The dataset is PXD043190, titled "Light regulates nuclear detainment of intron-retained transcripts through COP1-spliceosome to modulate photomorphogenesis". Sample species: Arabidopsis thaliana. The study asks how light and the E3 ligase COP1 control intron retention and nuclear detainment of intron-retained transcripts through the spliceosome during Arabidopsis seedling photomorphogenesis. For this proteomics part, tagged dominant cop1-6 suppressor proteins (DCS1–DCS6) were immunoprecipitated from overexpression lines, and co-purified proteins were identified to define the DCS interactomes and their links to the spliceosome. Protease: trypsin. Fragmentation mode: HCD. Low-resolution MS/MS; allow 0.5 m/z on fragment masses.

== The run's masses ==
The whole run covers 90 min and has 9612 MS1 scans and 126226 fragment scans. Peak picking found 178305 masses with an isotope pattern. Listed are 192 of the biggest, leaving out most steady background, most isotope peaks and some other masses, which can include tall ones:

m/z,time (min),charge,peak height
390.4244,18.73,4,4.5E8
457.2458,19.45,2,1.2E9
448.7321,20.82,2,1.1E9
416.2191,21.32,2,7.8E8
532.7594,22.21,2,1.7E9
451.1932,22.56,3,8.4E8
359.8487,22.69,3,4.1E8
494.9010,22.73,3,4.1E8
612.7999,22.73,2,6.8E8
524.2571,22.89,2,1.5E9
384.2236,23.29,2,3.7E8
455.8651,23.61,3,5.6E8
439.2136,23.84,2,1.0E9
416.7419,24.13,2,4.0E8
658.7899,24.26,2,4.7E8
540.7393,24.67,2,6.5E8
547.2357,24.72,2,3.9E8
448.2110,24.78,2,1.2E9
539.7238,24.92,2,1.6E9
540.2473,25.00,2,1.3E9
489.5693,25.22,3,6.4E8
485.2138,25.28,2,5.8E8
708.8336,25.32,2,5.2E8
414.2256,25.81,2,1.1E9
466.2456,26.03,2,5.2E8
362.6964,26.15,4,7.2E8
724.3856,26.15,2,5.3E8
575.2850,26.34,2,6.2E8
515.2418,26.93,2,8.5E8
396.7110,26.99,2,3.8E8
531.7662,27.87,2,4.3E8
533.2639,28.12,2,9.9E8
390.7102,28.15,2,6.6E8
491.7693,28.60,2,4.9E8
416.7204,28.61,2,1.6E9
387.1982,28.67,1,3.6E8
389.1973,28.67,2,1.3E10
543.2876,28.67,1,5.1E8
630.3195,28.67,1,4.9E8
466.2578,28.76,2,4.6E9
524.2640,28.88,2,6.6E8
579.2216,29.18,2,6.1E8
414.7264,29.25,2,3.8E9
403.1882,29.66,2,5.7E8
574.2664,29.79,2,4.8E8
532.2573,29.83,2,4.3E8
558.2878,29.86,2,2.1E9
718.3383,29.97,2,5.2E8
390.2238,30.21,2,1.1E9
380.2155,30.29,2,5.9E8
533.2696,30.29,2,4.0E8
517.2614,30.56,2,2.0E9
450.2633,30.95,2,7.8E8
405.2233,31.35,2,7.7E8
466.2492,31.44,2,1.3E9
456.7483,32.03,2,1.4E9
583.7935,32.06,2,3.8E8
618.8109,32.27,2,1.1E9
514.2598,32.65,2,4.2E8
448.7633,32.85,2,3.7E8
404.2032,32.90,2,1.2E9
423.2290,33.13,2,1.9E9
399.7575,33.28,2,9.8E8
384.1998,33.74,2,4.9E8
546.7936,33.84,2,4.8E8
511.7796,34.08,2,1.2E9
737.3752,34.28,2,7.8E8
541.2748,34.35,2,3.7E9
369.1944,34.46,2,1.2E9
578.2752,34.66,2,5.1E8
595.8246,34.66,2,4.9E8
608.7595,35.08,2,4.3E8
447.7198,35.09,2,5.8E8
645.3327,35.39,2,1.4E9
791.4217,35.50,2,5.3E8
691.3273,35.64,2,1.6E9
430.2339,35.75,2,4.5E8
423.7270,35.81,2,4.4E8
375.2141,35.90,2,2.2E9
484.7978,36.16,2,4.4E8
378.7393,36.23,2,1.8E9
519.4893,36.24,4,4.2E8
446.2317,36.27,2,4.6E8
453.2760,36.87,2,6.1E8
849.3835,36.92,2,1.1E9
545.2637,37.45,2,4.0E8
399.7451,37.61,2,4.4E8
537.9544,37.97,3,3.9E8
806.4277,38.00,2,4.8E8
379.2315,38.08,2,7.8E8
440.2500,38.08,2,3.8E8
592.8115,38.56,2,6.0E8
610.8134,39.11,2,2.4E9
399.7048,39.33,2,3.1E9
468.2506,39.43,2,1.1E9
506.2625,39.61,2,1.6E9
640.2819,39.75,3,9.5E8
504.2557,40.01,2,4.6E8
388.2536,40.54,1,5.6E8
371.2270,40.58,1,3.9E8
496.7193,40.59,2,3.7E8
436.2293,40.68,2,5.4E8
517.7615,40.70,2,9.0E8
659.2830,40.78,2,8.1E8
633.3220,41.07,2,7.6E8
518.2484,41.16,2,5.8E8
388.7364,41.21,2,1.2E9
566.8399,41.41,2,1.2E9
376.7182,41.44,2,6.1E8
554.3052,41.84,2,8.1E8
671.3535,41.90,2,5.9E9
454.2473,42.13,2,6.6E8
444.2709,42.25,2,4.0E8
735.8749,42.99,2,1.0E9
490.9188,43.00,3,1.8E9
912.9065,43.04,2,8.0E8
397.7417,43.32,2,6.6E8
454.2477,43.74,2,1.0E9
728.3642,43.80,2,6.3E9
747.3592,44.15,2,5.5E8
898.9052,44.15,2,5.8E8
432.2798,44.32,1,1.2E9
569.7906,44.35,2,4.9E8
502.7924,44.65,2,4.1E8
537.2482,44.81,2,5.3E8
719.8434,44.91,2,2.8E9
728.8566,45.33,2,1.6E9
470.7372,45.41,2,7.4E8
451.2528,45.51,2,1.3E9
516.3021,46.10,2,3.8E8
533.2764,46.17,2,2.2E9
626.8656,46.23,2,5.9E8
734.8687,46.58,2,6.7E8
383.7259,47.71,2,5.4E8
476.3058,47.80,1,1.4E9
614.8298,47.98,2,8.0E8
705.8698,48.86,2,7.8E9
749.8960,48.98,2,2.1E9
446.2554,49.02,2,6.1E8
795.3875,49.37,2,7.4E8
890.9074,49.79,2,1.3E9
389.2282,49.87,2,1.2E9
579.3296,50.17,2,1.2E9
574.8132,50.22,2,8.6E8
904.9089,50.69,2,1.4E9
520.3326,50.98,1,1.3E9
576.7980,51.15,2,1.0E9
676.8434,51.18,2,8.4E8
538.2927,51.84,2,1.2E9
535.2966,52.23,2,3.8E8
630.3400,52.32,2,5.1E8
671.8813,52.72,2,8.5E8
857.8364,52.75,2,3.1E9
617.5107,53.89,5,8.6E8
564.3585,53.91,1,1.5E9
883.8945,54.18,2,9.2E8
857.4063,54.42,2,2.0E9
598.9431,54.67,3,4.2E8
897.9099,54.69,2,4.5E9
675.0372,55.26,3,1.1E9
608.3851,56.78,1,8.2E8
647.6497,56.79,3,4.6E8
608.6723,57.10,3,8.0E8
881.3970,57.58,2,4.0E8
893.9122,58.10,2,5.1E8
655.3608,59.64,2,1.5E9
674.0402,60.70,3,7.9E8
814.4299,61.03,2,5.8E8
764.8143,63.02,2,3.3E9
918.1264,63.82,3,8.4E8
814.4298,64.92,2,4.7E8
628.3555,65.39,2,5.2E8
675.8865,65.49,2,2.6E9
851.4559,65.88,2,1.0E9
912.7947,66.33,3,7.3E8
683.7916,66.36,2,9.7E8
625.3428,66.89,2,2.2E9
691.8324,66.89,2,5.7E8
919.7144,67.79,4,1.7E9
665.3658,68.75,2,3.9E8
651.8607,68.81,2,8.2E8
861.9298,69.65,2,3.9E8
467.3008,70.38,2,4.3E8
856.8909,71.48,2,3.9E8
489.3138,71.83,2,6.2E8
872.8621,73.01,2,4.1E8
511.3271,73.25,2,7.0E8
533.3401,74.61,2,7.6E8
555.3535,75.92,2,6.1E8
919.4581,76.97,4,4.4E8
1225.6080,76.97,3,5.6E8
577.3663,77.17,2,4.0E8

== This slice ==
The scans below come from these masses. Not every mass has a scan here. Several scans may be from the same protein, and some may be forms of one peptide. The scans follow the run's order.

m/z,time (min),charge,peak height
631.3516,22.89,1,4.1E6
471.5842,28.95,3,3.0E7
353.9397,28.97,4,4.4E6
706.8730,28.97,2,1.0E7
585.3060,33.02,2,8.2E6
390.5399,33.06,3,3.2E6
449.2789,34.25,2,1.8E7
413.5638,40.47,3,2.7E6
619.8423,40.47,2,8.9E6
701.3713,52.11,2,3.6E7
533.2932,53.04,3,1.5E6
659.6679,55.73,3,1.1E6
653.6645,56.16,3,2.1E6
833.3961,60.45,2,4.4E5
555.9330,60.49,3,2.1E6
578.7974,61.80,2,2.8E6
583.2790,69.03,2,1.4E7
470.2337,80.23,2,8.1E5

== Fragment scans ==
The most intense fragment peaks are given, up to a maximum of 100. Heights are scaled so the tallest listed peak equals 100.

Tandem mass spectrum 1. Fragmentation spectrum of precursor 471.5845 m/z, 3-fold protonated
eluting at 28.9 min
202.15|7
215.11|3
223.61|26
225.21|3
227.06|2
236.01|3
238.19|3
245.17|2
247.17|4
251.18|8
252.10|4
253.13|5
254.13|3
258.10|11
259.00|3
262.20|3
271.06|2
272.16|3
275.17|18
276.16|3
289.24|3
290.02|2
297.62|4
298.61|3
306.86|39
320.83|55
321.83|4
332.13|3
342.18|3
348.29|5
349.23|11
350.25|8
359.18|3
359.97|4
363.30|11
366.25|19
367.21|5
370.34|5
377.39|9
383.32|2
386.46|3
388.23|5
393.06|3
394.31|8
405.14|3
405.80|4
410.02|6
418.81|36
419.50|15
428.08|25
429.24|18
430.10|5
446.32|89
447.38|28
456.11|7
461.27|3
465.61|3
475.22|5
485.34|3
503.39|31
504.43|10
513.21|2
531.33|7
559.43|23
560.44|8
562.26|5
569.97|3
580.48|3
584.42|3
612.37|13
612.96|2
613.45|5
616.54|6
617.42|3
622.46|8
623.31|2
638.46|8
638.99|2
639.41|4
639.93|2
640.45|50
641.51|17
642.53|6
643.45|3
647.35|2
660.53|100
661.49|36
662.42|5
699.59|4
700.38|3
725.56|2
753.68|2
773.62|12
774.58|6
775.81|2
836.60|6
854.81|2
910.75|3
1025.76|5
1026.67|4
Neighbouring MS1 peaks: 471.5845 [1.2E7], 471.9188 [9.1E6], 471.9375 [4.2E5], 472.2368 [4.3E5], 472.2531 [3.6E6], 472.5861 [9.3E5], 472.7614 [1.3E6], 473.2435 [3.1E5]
Interpreted peaks: 262.20 = y2; 349.23 = y3; 446.32 = y4; 559.43 = y5; 660.53 = y6; 773.62 = y7; 569.97 = y10++; 638.46 = y11++; 275.17 = b2; 388.23 = b3; 503.39 = b4; 640.45 = b5; 320.83 = b5++; 377.39 = b6++; 428.08 = b7++; 370.34 = b3-H2O; 485.34 = b4-H2O; 418.81 = b7-H2O++; 612.37 = a5; 447.38 = y4 M+1; 504.43 = b4 M+1; 560.44 = y5 M+1; 641.51 = b5 M+1; 661.49 = y6 M+1; 774.58 = y7 M+1
Peptide: HHIDHITIPSSR
Estimated probability: 0.99
Source protein: Isoleucine--tRNA ligase, cytoplasmic (At4g10320, F4JLM5)

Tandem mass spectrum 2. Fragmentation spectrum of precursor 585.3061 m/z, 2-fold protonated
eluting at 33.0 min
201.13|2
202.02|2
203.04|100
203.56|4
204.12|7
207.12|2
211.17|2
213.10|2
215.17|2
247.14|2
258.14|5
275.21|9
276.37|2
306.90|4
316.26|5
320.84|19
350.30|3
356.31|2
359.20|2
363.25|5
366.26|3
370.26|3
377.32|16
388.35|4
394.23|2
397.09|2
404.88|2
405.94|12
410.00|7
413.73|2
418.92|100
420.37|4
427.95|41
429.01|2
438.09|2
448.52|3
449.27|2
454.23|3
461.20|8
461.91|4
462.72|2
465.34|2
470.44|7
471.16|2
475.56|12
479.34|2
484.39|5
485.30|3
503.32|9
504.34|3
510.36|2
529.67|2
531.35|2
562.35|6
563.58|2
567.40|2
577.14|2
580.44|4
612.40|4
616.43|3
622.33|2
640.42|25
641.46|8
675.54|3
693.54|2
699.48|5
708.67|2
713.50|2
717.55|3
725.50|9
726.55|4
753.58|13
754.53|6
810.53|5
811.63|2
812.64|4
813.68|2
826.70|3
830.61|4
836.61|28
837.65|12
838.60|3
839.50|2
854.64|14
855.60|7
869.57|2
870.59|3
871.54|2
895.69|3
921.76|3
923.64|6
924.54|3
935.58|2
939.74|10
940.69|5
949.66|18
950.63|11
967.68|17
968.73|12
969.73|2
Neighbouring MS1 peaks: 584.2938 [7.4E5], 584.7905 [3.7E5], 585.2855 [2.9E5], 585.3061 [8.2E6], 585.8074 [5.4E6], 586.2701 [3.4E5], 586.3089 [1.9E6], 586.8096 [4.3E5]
Relative to scan 1, this peptide measures about 243.13 Da lighter. Shared peaks include that scan's b2, b3, b4, b5, b5++, b6++ and b7++. Moved by the same mass: that scan's y4 to 203.04 (y2 here), y5 to 316.26 (y3 here).
Interpreted peaks: 203.04 = y2; 316.26 = y3; 895.69 = y8; 275.21 = b2; 388.35 = b3; 503.32 = b4; 640.42 = b5; 320.84 = b5++; 753.58 = b6; 377.32 = b6++; 854.64 = b7; 427.95 = b7++; 967.68 = b8; 370.26 = b3-H2O; 622.33 = b5-H2O; 836.61 = b7-H2O; 418.92 = b7-H2O++; 949.66 = b8-H2O; 725.50 = a6; 504.34 = b4 M+1; 641.46 = b5 M+1; 754.53 = b6 M+1; 837.65 = b7-H2O M+1; 855.60 = b7 M+1; 950.63 = b8-H2O M+1; 968.73 = b8 M+1
Peptide: HHIDHITIPS
Estimated probability: 0.98
Source protein: Isoleucine--tRNA ligase, cytoplasmic (At4g10320, F4JLM5)

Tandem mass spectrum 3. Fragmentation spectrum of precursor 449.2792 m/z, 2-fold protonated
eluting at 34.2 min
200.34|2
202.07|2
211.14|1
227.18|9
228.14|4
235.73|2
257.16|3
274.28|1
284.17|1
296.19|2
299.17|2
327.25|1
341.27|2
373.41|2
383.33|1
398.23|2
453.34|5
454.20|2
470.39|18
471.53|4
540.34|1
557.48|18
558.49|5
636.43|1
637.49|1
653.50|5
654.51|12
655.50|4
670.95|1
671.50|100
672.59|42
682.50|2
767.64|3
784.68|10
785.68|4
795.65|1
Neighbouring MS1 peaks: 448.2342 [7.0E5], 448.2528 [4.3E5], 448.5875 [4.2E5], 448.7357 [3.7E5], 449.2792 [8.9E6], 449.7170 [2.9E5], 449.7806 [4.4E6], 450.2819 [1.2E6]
Interpreted peaks: 274.28 = y2; 470.39 = y4; 557.48 = y5; 671.50 = y6; 784.68 = y7; 227.18 = b2; 341.27 = b3; 453.34 = y4-NH3; 653.50 = y6-H2O; 654.51 = y6-NH3; 767.64 = y7-NH3; 454.20 = y4-NH3 M+1; 471.53 = y4 M+1; 558.49 = y5 M+1; 655.50 = y6-NH3 M+1; 672.59 = y6 M+1; 785.68 = y7 M+1
Peptide: LINSPVVR
Estimated probability: 0.99
Source protein: Isoleucine--tRNA ligase, cytoplasmic (At4g10320, F4JLM5)

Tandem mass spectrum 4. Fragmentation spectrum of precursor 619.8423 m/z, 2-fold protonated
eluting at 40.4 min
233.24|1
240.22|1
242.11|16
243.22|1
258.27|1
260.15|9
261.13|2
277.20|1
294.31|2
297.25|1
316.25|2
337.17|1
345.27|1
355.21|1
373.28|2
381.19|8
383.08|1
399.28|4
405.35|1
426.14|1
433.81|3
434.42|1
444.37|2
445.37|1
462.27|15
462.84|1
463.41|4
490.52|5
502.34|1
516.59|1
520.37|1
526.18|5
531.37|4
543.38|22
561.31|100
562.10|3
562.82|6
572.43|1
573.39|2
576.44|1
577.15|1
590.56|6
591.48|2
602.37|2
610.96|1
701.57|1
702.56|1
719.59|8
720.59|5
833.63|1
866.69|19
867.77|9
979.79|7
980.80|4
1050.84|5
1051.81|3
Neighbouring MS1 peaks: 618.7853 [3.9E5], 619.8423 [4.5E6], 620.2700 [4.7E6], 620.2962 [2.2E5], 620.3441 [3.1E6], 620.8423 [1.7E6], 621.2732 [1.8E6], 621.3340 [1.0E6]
Interpreted peaks: 294.31 = y2; 462.27 = y4; 590.56 = y5; 719.59 = y6; 866.69 = y7; 433.81 = y7++; 979.79 = y8; 490.52 = y8++; 1050.84 = y9; 526.18 = y9++; 260.15 = b3; 373.28 = b4; 573.39 = y5-NH3; 242.11 = b3-H2O; 591.48 = y5 M+1; 867.77 = y7 M+1; 980.80 = y8 M+1; 1051.81 = y9 M+1
Peptide: STALFEKPAFK
Estimated probability: 0.99
Source protein: Isoleucine--tRNA ligase, cytoplasmic (At4g10320, F4JLM5)

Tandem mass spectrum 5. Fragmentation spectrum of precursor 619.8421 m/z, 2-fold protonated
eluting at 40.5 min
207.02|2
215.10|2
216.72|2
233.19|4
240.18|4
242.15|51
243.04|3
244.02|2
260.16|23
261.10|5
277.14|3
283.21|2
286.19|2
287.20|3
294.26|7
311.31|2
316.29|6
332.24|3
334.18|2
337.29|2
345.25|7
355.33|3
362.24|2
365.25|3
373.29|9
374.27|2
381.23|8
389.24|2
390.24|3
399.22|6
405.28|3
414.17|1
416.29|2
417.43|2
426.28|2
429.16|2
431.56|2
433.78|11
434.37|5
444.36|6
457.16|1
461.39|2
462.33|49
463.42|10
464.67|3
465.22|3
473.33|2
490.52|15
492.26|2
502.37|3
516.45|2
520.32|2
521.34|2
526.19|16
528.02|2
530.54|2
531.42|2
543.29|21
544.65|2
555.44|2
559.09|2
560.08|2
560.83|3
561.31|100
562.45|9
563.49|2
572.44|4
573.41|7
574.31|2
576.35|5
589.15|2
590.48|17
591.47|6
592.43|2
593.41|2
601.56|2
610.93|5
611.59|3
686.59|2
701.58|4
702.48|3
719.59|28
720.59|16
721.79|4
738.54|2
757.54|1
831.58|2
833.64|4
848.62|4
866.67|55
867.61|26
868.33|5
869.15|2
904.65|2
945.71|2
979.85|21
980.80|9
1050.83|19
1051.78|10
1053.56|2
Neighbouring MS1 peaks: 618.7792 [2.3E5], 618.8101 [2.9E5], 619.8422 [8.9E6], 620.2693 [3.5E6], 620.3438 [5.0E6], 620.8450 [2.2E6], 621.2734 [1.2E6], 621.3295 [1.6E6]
Same precursor as scan 4 and at about the same time. Shared peaks include scan 4's y5, y6, y7, y7++, y8, y8++, y9 and y9++.
Interpreted peaks: 294.26 = y2; 365.25 = y3; 462.33 = y4; 590.48 = y5; 719.59 = y6; 866.67 = y7; 433.78 = y7++; 979.85 = y8; 490.52 = y8++; 1050.83 = y9; 526.19 = y9++; 260.16 = b3; 373.29 = b4; 945.71 = b9; 444.36 = y4-H2O; 573.41 = y5-NH3; 701.58 = y6-H2O; 848.62 = y7-H2O; 242.15 = b3-H2O; 355.33 = b4-H2O; 502.37 = b5-H2O; 345.25 = a4; 374.27 = b4 M+1; 463.42 = y4 M+1; 574.31 = y5-NH3 M+1; 591.47 = y5 M+1; 720.59 = y6 M+1; 867.61 = y7 M+1; 980.80 = y8 M+1; 1051.78 = y9 M+1
Peptide: STALFEKPAFK
Estimated probability: 0.99
Source protein: Isoleucine--tRNA ligase, cytoplasmic (At4g10320, F4JLM5)

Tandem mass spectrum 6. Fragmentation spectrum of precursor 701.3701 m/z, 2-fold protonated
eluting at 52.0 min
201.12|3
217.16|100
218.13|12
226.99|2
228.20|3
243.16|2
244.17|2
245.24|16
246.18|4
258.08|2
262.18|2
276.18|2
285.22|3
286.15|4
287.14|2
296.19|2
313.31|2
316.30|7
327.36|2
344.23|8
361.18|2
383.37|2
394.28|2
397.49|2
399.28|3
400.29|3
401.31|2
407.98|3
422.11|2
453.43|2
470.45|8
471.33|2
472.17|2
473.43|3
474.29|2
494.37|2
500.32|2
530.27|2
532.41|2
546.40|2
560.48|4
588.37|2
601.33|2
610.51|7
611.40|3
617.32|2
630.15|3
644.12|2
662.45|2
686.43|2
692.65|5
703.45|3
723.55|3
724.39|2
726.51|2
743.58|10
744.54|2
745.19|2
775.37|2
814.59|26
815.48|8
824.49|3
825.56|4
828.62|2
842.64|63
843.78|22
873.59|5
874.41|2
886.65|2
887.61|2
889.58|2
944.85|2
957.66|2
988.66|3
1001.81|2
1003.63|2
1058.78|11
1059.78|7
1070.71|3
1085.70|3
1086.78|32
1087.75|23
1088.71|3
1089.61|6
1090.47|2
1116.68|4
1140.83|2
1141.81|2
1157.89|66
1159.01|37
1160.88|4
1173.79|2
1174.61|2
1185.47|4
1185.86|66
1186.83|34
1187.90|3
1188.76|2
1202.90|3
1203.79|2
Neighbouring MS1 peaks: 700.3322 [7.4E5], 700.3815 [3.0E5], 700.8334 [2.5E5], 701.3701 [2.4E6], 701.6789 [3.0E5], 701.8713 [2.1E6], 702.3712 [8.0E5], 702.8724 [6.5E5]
Interpreted peaks: 217.16 = y2; 316.30 = y3; 560.48 = y5; 1003.63 = y10; 399.28 = b3; 500.32 = b4; 686.43 = b6; 743.58 = b7; 842.64 = b8; 1086.78 = b10; 1185.86 = b11; 726.51 = b7-NH3; 825.56 = b8-NH3; 814.59 = a8; 1058.78 = a10; 744.54 = b7 M+1; 843.78 = b8 M+1; 1087.75 = b10 M+1; 1186.83 = b11 M+1
Peptide: RLETEGGVPFVPT
Estimated probability: 0.98
Source protein: Isoleucine--tRNA ligase, cytoplasmic (At4g10320, F4JLM5)

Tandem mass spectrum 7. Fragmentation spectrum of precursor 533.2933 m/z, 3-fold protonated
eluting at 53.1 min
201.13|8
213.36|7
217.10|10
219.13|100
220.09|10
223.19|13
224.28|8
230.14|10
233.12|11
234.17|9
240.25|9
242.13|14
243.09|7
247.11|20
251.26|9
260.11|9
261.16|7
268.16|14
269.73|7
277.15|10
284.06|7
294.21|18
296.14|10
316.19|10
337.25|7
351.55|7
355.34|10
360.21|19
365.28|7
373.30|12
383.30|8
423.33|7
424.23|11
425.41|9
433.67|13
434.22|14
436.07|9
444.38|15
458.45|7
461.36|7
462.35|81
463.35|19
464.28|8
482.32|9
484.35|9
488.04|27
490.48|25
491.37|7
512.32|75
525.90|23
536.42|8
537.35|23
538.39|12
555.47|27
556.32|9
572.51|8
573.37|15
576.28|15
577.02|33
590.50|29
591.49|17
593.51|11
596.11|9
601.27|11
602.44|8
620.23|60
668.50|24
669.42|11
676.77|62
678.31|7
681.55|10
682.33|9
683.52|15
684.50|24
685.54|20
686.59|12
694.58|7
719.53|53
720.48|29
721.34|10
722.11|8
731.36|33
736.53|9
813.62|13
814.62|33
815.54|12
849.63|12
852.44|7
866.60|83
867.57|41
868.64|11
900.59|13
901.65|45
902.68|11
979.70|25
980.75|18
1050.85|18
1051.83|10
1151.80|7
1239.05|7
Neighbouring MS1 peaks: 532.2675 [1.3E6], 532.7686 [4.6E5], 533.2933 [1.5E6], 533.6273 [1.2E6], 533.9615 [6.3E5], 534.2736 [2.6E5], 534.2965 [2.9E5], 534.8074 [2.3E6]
Relative to scan 4, the neutral mass is about 359.19 Da heavier. The peaks in common include scan 4's y4, y5, y6, y7, y8, y8++, y9 and y9++.
Interpreted peaks: 294.21 = y2; 365.28 = y3; 462.35 = y4; 590.50 = y5; 719.53 = y6; 866.60 = y7; 979.70 = y8; 490.48 = y8++; 1050.85 = y9; 525.90 = y9++; 1151.80 = y10; 620.23 = y11++; 676.77 = y12++; 444.38 = y4-H2O; 572.51 = y5-H2O; 219.13 = a2; 463.35 = y4 M+1; 720.48 = y6 M+1; 867.57 = y7 M+1; 980.75 = y8 M+1; 1051.83 = y9 M+1
Peptide: M(+15.99)VLSTALFEKPAFK
Estimated probability: 0.99
Source protein: Isoleucine--tRNA ligase, cytoplasmic (At4g10320, F4JLM5)

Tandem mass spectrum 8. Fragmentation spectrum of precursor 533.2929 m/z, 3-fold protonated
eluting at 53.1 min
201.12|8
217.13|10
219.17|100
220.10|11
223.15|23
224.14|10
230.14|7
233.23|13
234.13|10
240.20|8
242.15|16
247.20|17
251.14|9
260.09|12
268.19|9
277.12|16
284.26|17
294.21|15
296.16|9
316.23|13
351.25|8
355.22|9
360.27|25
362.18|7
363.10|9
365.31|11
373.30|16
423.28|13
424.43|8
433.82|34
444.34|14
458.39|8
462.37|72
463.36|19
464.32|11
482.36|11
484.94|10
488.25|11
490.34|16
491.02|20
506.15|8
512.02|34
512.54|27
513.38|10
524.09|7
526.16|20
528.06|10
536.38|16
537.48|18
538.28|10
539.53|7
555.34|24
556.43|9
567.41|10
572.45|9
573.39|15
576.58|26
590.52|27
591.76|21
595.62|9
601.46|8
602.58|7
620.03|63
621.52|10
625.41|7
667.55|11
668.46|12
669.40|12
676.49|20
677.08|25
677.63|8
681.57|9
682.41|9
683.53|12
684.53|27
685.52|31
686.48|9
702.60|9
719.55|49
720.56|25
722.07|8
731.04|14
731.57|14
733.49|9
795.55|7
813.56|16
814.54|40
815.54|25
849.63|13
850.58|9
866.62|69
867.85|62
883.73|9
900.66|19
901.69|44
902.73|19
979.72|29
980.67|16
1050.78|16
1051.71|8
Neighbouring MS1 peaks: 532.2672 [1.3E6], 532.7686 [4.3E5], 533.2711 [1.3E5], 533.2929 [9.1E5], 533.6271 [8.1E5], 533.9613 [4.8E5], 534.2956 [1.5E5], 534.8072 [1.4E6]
The same precursor as scan 7 and at about the same time. Shared peaks include scan 7's y6, y7, y8, y8++, y9, y9++, y11++ and y12++.
Interpreted peaks: 294.21 = y2; 365.31 = y3; 462.37 = y4; 590.52 = y5; 719.55 = y6; 866.62 = y7; 433.82 = y7++; 979.72 = y8; 490.34 = y8++; 1050.78 = y9; 526.16 = y9++; 576.58 = y10++; 620.03 = y11++; 676.49 = y12++; 247.20 = b2; 360.27 = b3; 444.34 = y4-H2O; 572.45 = y5-H2O; 601.46 = b6-H2O; 219.17 = a2; 463.36 = y4 M+1; 720.56 = y6 M+1; 980.67 = y8 M+1; 1051.71 = y9 M+1
Peptide: M(+15.99)VLSTALFEKPAFK
Estimated probability: 0.99
Source protein: Isoleucine--tRNA ligase, cytoplasmic (At4g10320, F4JLM5)

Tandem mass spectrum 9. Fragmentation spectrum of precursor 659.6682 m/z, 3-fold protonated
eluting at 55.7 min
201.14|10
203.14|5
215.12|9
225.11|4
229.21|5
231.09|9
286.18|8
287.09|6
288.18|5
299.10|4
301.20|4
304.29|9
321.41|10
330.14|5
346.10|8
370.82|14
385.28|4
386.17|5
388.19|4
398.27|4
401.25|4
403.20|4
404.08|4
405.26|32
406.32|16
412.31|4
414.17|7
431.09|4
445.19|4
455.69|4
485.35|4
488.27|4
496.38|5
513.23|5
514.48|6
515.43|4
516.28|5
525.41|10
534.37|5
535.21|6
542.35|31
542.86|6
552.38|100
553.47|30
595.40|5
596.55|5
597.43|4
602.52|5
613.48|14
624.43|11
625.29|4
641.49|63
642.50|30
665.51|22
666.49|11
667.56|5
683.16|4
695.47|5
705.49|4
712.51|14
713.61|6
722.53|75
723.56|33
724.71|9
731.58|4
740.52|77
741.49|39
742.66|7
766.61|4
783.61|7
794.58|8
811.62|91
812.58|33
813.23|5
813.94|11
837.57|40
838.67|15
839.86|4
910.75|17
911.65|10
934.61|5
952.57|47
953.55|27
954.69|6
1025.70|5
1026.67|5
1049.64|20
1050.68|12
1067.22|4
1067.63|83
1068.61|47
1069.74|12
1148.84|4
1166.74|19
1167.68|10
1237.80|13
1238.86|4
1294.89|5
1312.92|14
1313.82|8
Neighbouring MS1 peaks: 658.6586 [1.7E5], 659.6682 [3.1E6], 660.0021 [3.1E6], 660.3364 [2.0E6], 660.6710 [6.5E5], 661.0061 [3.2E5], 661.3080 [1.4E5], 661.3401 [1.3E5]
Interpreted peaks: 304.29 = y2; 405.26 = y3; 552.38 = y4; 665.51 = y5; 722.53 = y6; 837.57 = y7; 952.57 = y8; 1067.63 = y9; 1166.74 = y10; 1237.80 = y11; 215.12 = b4++; 542.35 = b5; 641.49 = b6; 321.41 = b6++; 740.52 = b7; 370.82 = b7++; 811.62 = b8; 910.75 = b9; 1025.70 = b10; 1312.92 = b13; 934.61 = y8-H2O; 412.31 = b4-NH3; 624.43 = b6-NH3; 794.58 = b8-NH3; 514.48 = a5; 613.48 = a6; 783.61 = a8; 525.41 = b5-NH3 or y9-H2O++; 553.47 = y4 M+1; 625.29 = b6-NH3 M+1; 642.50 = b6 M+1; 666.49 = y5 M+1; 723.56 = y6 M+1; 741.49 = b7 M+1; 812.58 = b8 M+1; 838.67 = y7 M+1; 911.65 = b9 M+1; 953.55 = y8 M+1; 1068.61 = y9 M+1; 1167.68 = y10 M+1; 1238.86 = y11 M+1; 1313.82 = b13 M+1
Peptide: KGENLVVAVDDDGLFTER
Estimated probability: 0.99
Source protein: Isoleucine--tRNA ligase, cytoplasmic (At4g10320, F4JLM5)

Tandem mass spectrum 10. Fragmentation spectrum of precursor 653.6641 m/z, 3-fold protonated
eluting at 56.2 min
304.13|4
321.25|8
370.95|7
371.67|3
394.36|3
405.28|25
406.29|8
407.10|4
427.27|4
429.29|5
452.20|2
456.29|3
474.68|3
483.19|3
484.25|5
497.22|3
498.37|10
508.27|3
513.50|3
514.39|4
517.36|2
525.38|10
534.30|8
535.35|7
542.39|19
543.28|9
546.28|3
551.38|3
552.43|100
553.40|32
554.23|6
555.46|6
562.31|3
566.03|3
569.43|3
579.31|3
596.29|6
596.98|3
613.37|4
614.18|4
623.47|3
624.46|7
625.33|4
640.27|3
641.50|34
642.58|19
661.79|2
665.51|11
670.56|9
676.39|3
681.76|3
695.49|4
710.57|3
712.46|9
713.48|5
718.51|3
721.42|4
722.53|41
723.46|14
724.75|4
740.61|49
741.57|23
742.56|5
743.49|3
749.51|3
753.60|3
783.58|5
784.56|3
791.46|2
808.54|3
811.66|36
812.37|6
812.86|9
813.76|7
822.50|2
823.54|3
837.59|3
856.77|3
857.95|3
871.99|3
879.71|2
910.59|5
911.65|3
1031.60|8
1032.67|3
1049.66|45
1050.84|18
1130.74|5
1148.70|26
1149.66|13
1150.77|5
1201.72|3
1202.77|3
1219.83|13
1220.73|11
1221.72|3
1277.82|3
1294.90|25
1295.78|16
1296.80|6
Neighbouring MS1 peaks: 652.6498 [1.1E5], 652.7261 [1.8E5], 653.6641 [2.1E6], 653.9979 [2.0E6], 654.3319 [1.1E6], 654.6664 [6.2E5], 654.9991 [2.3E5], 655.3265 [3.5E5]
Interpreted peaks: 405.28 = y3; 552.43 = y4; 665.51 = y5; 722.53 = y6; 837.59 = y7; 1049.66 = y9; 1148.70 = y10; 429.29 = b4; 542.39 = b5; 641.50 = b6; 740.61 = b7; 811.66 = b8; 910.59 = b9; 1294.90 = b13; 623.47 = b6-H2O; 624.46 = b6-NH3; 525.38 = y9++ or b5-NH3; 1219.83 = y11 or b12-H2O; 406.29 = y3 M+1; 543.28 = b5 M+1; 553.40 = y4 M+1; 642.58 = b6 M+1; 723.46 = y6 M+1; 741.57 = b7 M+1; 911.65 = b9 M+1; 1050.84 = y9 M+1; 1149.66 = y10 M+1; 1295.78 = b13 M+1
Peptide: KGENLVVAVDD(-18.01)DGLFTER
Estimated probability: 0.45
Also possible: KGENLVVAVD(-18.01)DDGLFTER (0.25); KGENLVVAVDDD(-18.01)GLFTER (0.15)
The doubt is over which residue is modified.
Source protein: Isoleucine--tRNA ligase, cytoplasmic (At4g10320, F4JLM5)

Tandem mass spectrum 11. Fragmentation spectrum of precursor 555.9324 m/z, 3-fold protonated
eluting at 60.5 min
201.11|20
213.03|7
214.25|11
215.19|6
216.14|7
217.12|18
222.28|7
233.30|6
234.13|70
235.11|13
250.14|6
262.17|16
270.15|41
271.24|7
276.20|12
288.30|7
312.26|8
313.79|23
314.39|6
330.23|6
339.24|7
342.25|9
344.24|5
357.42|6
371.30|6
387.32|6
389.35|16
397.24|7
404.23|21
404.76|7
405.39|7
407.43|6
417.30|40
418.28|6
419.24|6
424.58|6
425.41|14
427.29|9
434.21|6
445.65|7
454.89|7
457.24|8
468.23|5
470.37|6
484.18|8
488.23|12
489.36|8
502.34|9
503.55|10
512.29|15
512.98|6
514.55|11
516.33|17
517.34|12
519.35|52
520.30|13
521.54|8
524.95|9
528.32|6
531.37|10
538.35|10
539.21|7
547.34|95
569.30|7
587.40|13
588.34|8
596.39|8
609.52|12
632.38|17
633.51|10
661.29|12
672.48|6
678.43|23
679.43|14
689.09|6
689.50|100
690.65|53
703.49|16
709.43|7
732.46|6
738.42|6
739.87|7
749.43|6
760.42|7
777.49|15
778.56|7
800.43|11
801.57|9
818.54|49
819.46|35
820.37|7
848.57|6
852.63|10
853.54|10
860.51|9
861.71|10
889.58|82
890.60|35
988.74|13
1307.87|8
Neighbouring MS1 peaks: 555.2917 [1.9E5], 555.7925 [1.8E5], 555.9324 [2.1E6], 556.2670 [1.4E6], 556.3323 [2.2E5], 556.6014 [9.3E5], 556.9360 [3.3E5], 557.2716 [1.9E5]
Interpreted peaks: 276.20 = y2; 404.23 = y3; 519.35 = y4; 632.38 = y5; 689.50 = y6; 818.54 = y7; 889.58 = y8; 988.74 = y9; 1307.87 = y12; 262.17 = b2; 531.37 = b5; 678.43 = b6; 777.49 = b7; 389.35 = b7++; 848.57 = b8; 387.32 = y3-NH3; 502.34 = y4-NH3; 672.48 = y6-NH3; 342.25 = b3-NH3; 661.29 = b6-NH3; 760.42 = b7-NH3; 234.13 = a2; 520.30 = y4 M+1; 690.65 = y6 M+1; 778.56 = b7 M+1; 890.60 = y8 M+1
Peptide: NFPGDFVAEGLDQTR
Estimated probability: 0.99
Source protein: Isoleucine--tRNA ligase, cytoplasmic (At4g10320, F4JLM5)

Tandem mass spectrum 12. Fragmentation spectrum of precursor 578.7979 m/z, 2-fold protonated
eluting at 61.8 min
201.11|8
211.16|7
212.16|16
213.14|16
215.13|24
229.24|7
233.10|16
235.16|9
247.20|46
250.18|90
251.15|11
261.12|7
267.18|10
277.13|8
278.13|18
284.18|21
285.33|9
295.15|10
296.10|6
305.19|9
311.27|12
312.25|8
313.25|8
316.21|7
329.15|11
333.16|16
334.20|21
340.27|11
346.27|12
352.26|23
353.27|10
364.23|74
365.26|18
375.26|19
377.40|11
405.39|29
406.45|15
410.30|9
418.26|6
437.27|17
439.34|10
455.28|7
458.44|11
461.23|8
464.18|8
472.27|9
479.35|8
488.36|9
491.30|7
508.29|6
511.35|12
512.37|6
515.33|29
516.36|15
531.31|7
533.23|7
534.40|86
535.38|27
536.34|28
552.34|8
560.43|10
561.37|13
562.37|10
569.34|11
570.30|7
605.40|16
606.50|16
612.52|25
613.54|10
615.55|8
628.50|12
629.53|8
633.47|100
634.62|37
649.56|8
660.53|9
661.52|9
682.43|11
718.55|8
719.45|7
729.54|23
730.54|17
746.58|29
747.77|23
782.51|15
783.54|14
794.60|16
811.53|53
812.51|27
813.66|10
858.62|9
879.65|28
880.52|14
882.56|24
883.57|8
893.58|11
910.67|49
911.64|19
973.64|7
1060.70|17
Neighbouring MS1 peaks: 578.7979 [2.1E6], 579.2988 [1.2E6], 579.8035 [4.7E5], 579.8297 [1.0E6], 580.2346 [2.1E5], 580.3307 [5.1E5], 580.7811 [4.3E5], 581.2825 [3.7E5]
Interpreted peaks: 247.20 = y2; 346.27 = y3; 782.51 = y7; 879.65 = y8; 278.13 = b2; 375.26 = b3; 472.27 = b4; 569.34 = b5; 682.43 = b6; 811.53 = b7; 910.67 = b8; 229.24 = y2-H2O; 261.12 = b2-NH3; 455.28 = b4-NH3; 552.34 = b5-NH3; 893.58 = b8-NH3; 250.18 = a2; 812.51 = b7 M+1; 880.52 = y8 M+1; 911.64 = b8 M+1
Peptide: NYPPPLEVID
Estimated probability: 0.99
Source protein: Isoleucine--tRNA ligase, cytoplasmic (At4g10320, F4JLM5)

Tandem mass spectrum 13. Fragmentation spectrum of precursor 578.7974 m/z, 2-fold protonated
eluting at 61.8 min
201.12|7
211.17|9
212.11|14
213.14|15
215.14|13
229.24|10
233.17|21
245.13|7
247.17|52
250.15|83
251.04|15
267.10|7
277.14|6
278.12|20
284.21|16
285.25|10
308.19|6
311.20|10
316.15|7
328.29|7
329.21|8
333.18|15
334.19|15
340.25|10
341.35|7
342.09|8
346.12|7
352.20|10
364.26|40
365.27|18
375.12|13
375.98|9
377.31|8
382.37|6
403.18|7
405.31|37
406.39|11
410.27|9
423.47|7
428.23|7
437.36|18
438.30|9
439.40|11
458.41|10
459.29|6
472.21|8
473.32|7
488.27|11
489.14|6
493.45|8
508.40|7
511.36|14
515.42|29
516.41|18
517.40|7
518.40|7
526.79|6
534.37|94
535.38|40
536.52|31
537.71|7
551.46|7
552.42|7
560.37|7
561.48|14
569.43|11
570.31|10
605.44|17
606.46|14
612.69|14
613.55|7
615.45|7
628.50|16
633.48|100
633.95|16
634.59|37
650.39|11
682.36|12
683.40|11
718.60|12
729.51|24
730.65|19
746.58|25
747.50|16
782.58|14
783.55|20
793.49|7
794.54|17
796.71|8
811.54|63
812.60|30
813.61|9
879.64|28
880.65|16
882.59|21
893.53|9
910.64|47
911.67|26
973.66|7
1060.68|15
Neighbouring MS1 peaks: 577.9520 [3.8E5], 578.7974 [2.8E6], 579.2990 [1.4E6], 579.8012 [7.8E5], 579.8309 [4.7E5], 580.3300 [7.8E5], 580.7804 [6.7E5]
Same precursor as scan 12 and at about the same time. The peaks in common include scan 12's b2, b4, b5, b7, b8, y2, y7 and y8.
Interpreted peaks: 247.17 = y2; 782.58 = y7; 879.64 = y8; 278.12 = b2; 472.21 = b4; 569.43 = b5; 811.54 = b7; 910.64 = b8; 229.24 = y2-H2O; 328.29 = y3-H2O; 551.46 = b5-H2O; 793.49 = b7-H2O; 794.54 = b7-NH3; 893.53 = b8-NH3; 250.15 = a2; 783.55 = a7; 882.59 = a8; 812.60 = b7 M+1; 880.65 = y8 M+1; 911.67 = b8 M+1
Peptide: NYPPPLEVID
Estimated probability: 0.99
Source protein: Isoleucine--tRNA ligase, cytoplasmic (At4g10320, F4JLM5)

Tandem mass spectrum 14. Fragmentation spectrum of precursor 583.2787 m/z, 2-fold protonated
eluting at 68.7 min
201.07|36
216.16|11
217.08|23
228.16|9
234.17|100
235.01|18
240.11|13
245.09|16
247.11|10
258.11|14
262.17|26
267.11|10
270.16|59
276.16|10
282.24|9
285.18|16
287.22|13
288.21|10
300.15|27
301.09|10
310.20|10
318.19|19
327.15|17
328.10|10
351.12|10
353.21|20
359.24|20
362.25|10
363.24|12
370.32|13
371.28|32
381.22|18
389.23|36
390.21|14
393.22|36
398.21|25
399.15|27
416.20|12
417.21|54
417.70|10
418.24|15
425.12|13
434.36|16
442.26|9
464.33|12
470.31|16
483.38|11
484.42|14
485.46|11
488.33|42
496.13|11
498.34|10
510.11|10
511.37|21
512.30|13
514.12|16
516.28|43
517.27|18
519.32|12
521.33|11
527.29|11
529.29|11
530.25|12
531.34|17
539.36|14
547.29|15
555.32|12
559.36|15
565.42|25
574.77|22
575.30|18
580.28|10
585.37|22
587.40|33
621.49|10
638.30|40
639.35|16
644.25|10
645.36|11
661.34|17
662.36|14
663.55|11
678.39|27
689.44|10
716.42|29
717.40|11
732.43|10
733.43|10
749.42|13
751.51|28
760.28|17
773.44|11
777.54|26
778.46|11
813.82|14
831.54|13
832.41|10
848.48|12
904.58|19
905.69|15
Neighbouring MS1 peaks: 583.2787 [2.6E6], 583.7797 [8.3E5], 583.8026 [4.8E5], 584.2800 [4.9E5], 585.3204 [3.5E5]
Relative to scan 11, this peptide measures about 500.23 Da lighter. Shared peaks include that scan's b2, b5, b6 and b8. Shifted by that mass: scan 11's y7 to 318.19 (y3 here), y8 to 389.23 (y4 here), y9 to 488.33 (y5 here).
Interpreted peaks: 318.19 = y3; 389.23 = y4; 488.33 = y5; 904.58 = y9; 262.17 = b2; 359.24 = b3; 416.20 = b4; 531.34 = b5; 678.39 = b6; 848.48 = b8; 371.28 = y4-H2O; 245.09 = b2-NH3; 398.21 = b4-H2O; 399.15 = b4-NH3; 661.34 = b6-NH3; 234.17 = a2
Peptide: NFPGDFVAEGL
Estimated probability: 0.99
Source protein: Isoleucine--tRNA ligase, cytoplasmic (At4g10320, F4JLM5)

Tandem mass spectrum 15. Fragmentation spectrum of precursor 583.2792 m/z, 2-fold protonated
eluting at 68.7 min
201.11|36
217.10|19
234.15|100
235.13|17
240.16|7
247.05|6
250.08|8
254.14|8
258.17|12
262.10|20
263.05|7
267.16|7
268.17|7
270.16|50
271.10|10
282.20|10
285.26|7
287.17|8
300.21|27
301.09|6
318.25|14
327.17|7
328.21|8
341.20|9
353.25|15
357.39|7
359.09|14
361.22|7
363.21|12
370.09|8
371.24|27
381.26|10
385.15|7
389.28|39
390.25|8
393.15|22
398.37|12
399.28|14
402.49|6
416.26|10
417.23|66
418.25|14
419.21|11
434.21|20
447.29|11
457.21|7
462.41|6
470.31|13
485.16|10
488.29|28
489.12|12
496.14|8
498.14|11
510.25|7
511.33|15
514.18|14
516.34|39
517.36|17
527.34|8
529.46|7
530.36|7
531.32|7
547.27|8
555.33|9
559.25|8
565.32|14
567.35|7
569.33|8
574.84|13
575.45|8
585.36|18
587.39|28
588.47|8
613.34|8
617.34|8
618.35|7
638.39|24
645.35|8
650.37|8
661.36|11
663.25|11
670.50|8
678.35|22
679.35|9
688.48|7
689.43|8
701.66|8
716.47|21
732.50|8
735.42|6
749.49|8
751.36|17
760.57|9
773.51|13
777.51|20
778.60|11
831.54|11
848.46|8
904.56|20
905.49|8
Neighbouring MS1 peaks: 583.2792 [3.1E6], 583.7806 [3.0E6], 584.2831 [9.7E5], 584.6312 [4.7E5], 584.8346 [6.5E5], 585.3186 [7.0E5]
The same precursor as scan 14 and at about the same time. The peaks in common include scan 14's b4, b5, b6, b8, y3, y4, y5 and y9.
Interpreted peaks: 318.25 = y3; 389.28 = y4; 488.29 = y5; 904.56 = y9; 262.10 = b2; 359.09 = b3; 416.26 = b4; 531.32 = b5; 678.35 = b6; 777.51 = b7; 848.46 = b8; 300.21 = y3-H2O; 371.24 = y4-H2O; 470.31 = y5-H2O; 617.34 = y6-H2O; 341.20 = b3-H2O; 399.28 = b4-NH3; 661.36 = b6-NH3; 234.15 = a2; 390.25 = y4 M+1; 489.12 = y5 M+1; 679.35 = b6 M+1; 778.60 = b7 M+1; 905.49 = y9 M+1
Peptide: NFPGDFVAEGL
Estimated probability: 0.99
Source protein: Isoleucine--tRNA ligase, cytoplasmic (At4g10320, F4JLM5)

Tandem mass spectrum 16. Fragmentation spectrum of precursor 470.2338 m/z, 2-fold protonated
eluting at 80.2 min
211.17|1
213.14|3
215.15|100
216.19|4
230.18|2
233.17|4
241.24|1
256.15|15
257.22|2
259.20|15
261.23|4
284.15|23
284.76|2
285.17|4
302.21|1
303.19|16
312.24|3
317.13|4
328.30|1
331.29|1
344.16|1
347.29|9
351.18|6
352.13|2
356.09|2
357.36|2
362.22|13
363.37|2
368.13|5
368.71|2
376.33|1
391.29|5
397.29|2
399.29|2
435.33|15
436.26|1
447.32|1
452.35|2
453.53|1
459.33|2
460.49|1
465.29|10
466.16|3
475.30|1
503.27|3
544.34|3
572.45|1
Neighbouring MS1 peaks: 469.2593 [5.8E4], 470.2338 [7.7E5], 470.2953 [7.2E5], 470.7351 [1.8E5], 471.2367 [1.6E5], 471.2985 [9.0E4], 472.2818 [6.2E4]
Interpreted peaks: 368.13 = y2; 465.29 = y3; 215.15 = b2; 362.22 = b3; 544.34 = a5; 363.37 = b3 M+1; 466.16 = y3 M+1
Peptide: DVFLPWY
Estimated probability: 0.85
Source protein: Isoleucine--tRNA ligase, cytoplasmic (At4g10320, F4JLM5)

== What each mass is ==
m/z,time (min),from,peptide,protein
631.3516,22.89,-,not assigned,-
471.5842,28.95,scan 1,HHIDHITIPSSR,At4g10320
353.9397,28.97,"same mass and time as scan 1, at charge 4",HHIDHITIPSSR,At4g10320
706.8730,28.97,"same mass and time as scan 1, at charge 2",HHIDHITIPSSR,At4g10320
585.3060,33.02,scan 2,HHIDHITIPS,At4g10320
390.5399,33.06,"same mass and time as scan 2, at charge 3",HHIDHITIPS,At4g10320
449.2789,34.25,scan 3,LINSPVVR,At4g10320
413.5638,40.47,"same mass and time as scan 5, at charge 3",STALFEKPAFK,At4g10320
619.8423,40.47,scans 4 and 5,STALFEKPAFK,At4g10320
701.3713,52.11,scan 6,RLETEGGVPFVPT,At4g10320
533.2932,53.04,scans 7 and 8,M(+15.99)VLSTALFEKPAFK,At4g10320
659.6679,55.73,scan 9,KGENLVVAVDDDGLFTER,At4g10320
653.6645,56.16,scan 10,KGENLVVAVDD(-18.01)DGLFTER (site uncertain),At4g10320
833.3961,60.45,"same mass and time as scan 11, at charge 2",NFPGDFVAEGLDQTR,At4g10320
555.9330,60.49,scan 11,NFPGDFVAEGLDQTR,At4g10320
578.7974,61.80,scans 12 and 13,NYPPPLEVID,At4g10320
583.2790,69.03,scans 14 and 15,NFPGDFVAEGL,At4g10320
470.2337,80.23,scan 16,DVFLPWY,At4g10320

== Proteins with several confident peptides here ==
- Scans 1, 2, 3, 4, 5, 6, 7, 8, 9, 10, 11, 12, 13, 14, 15 and 16: 11 peptides of Isoleucine--tRNA ligase, cytoplasmic (At4g10320, F4JLM5). These scans cover residues 374-391, 531-542, 583-597, 604-617, 639-648, 659-666, 683-689 and 701-713 of its 1190 residues.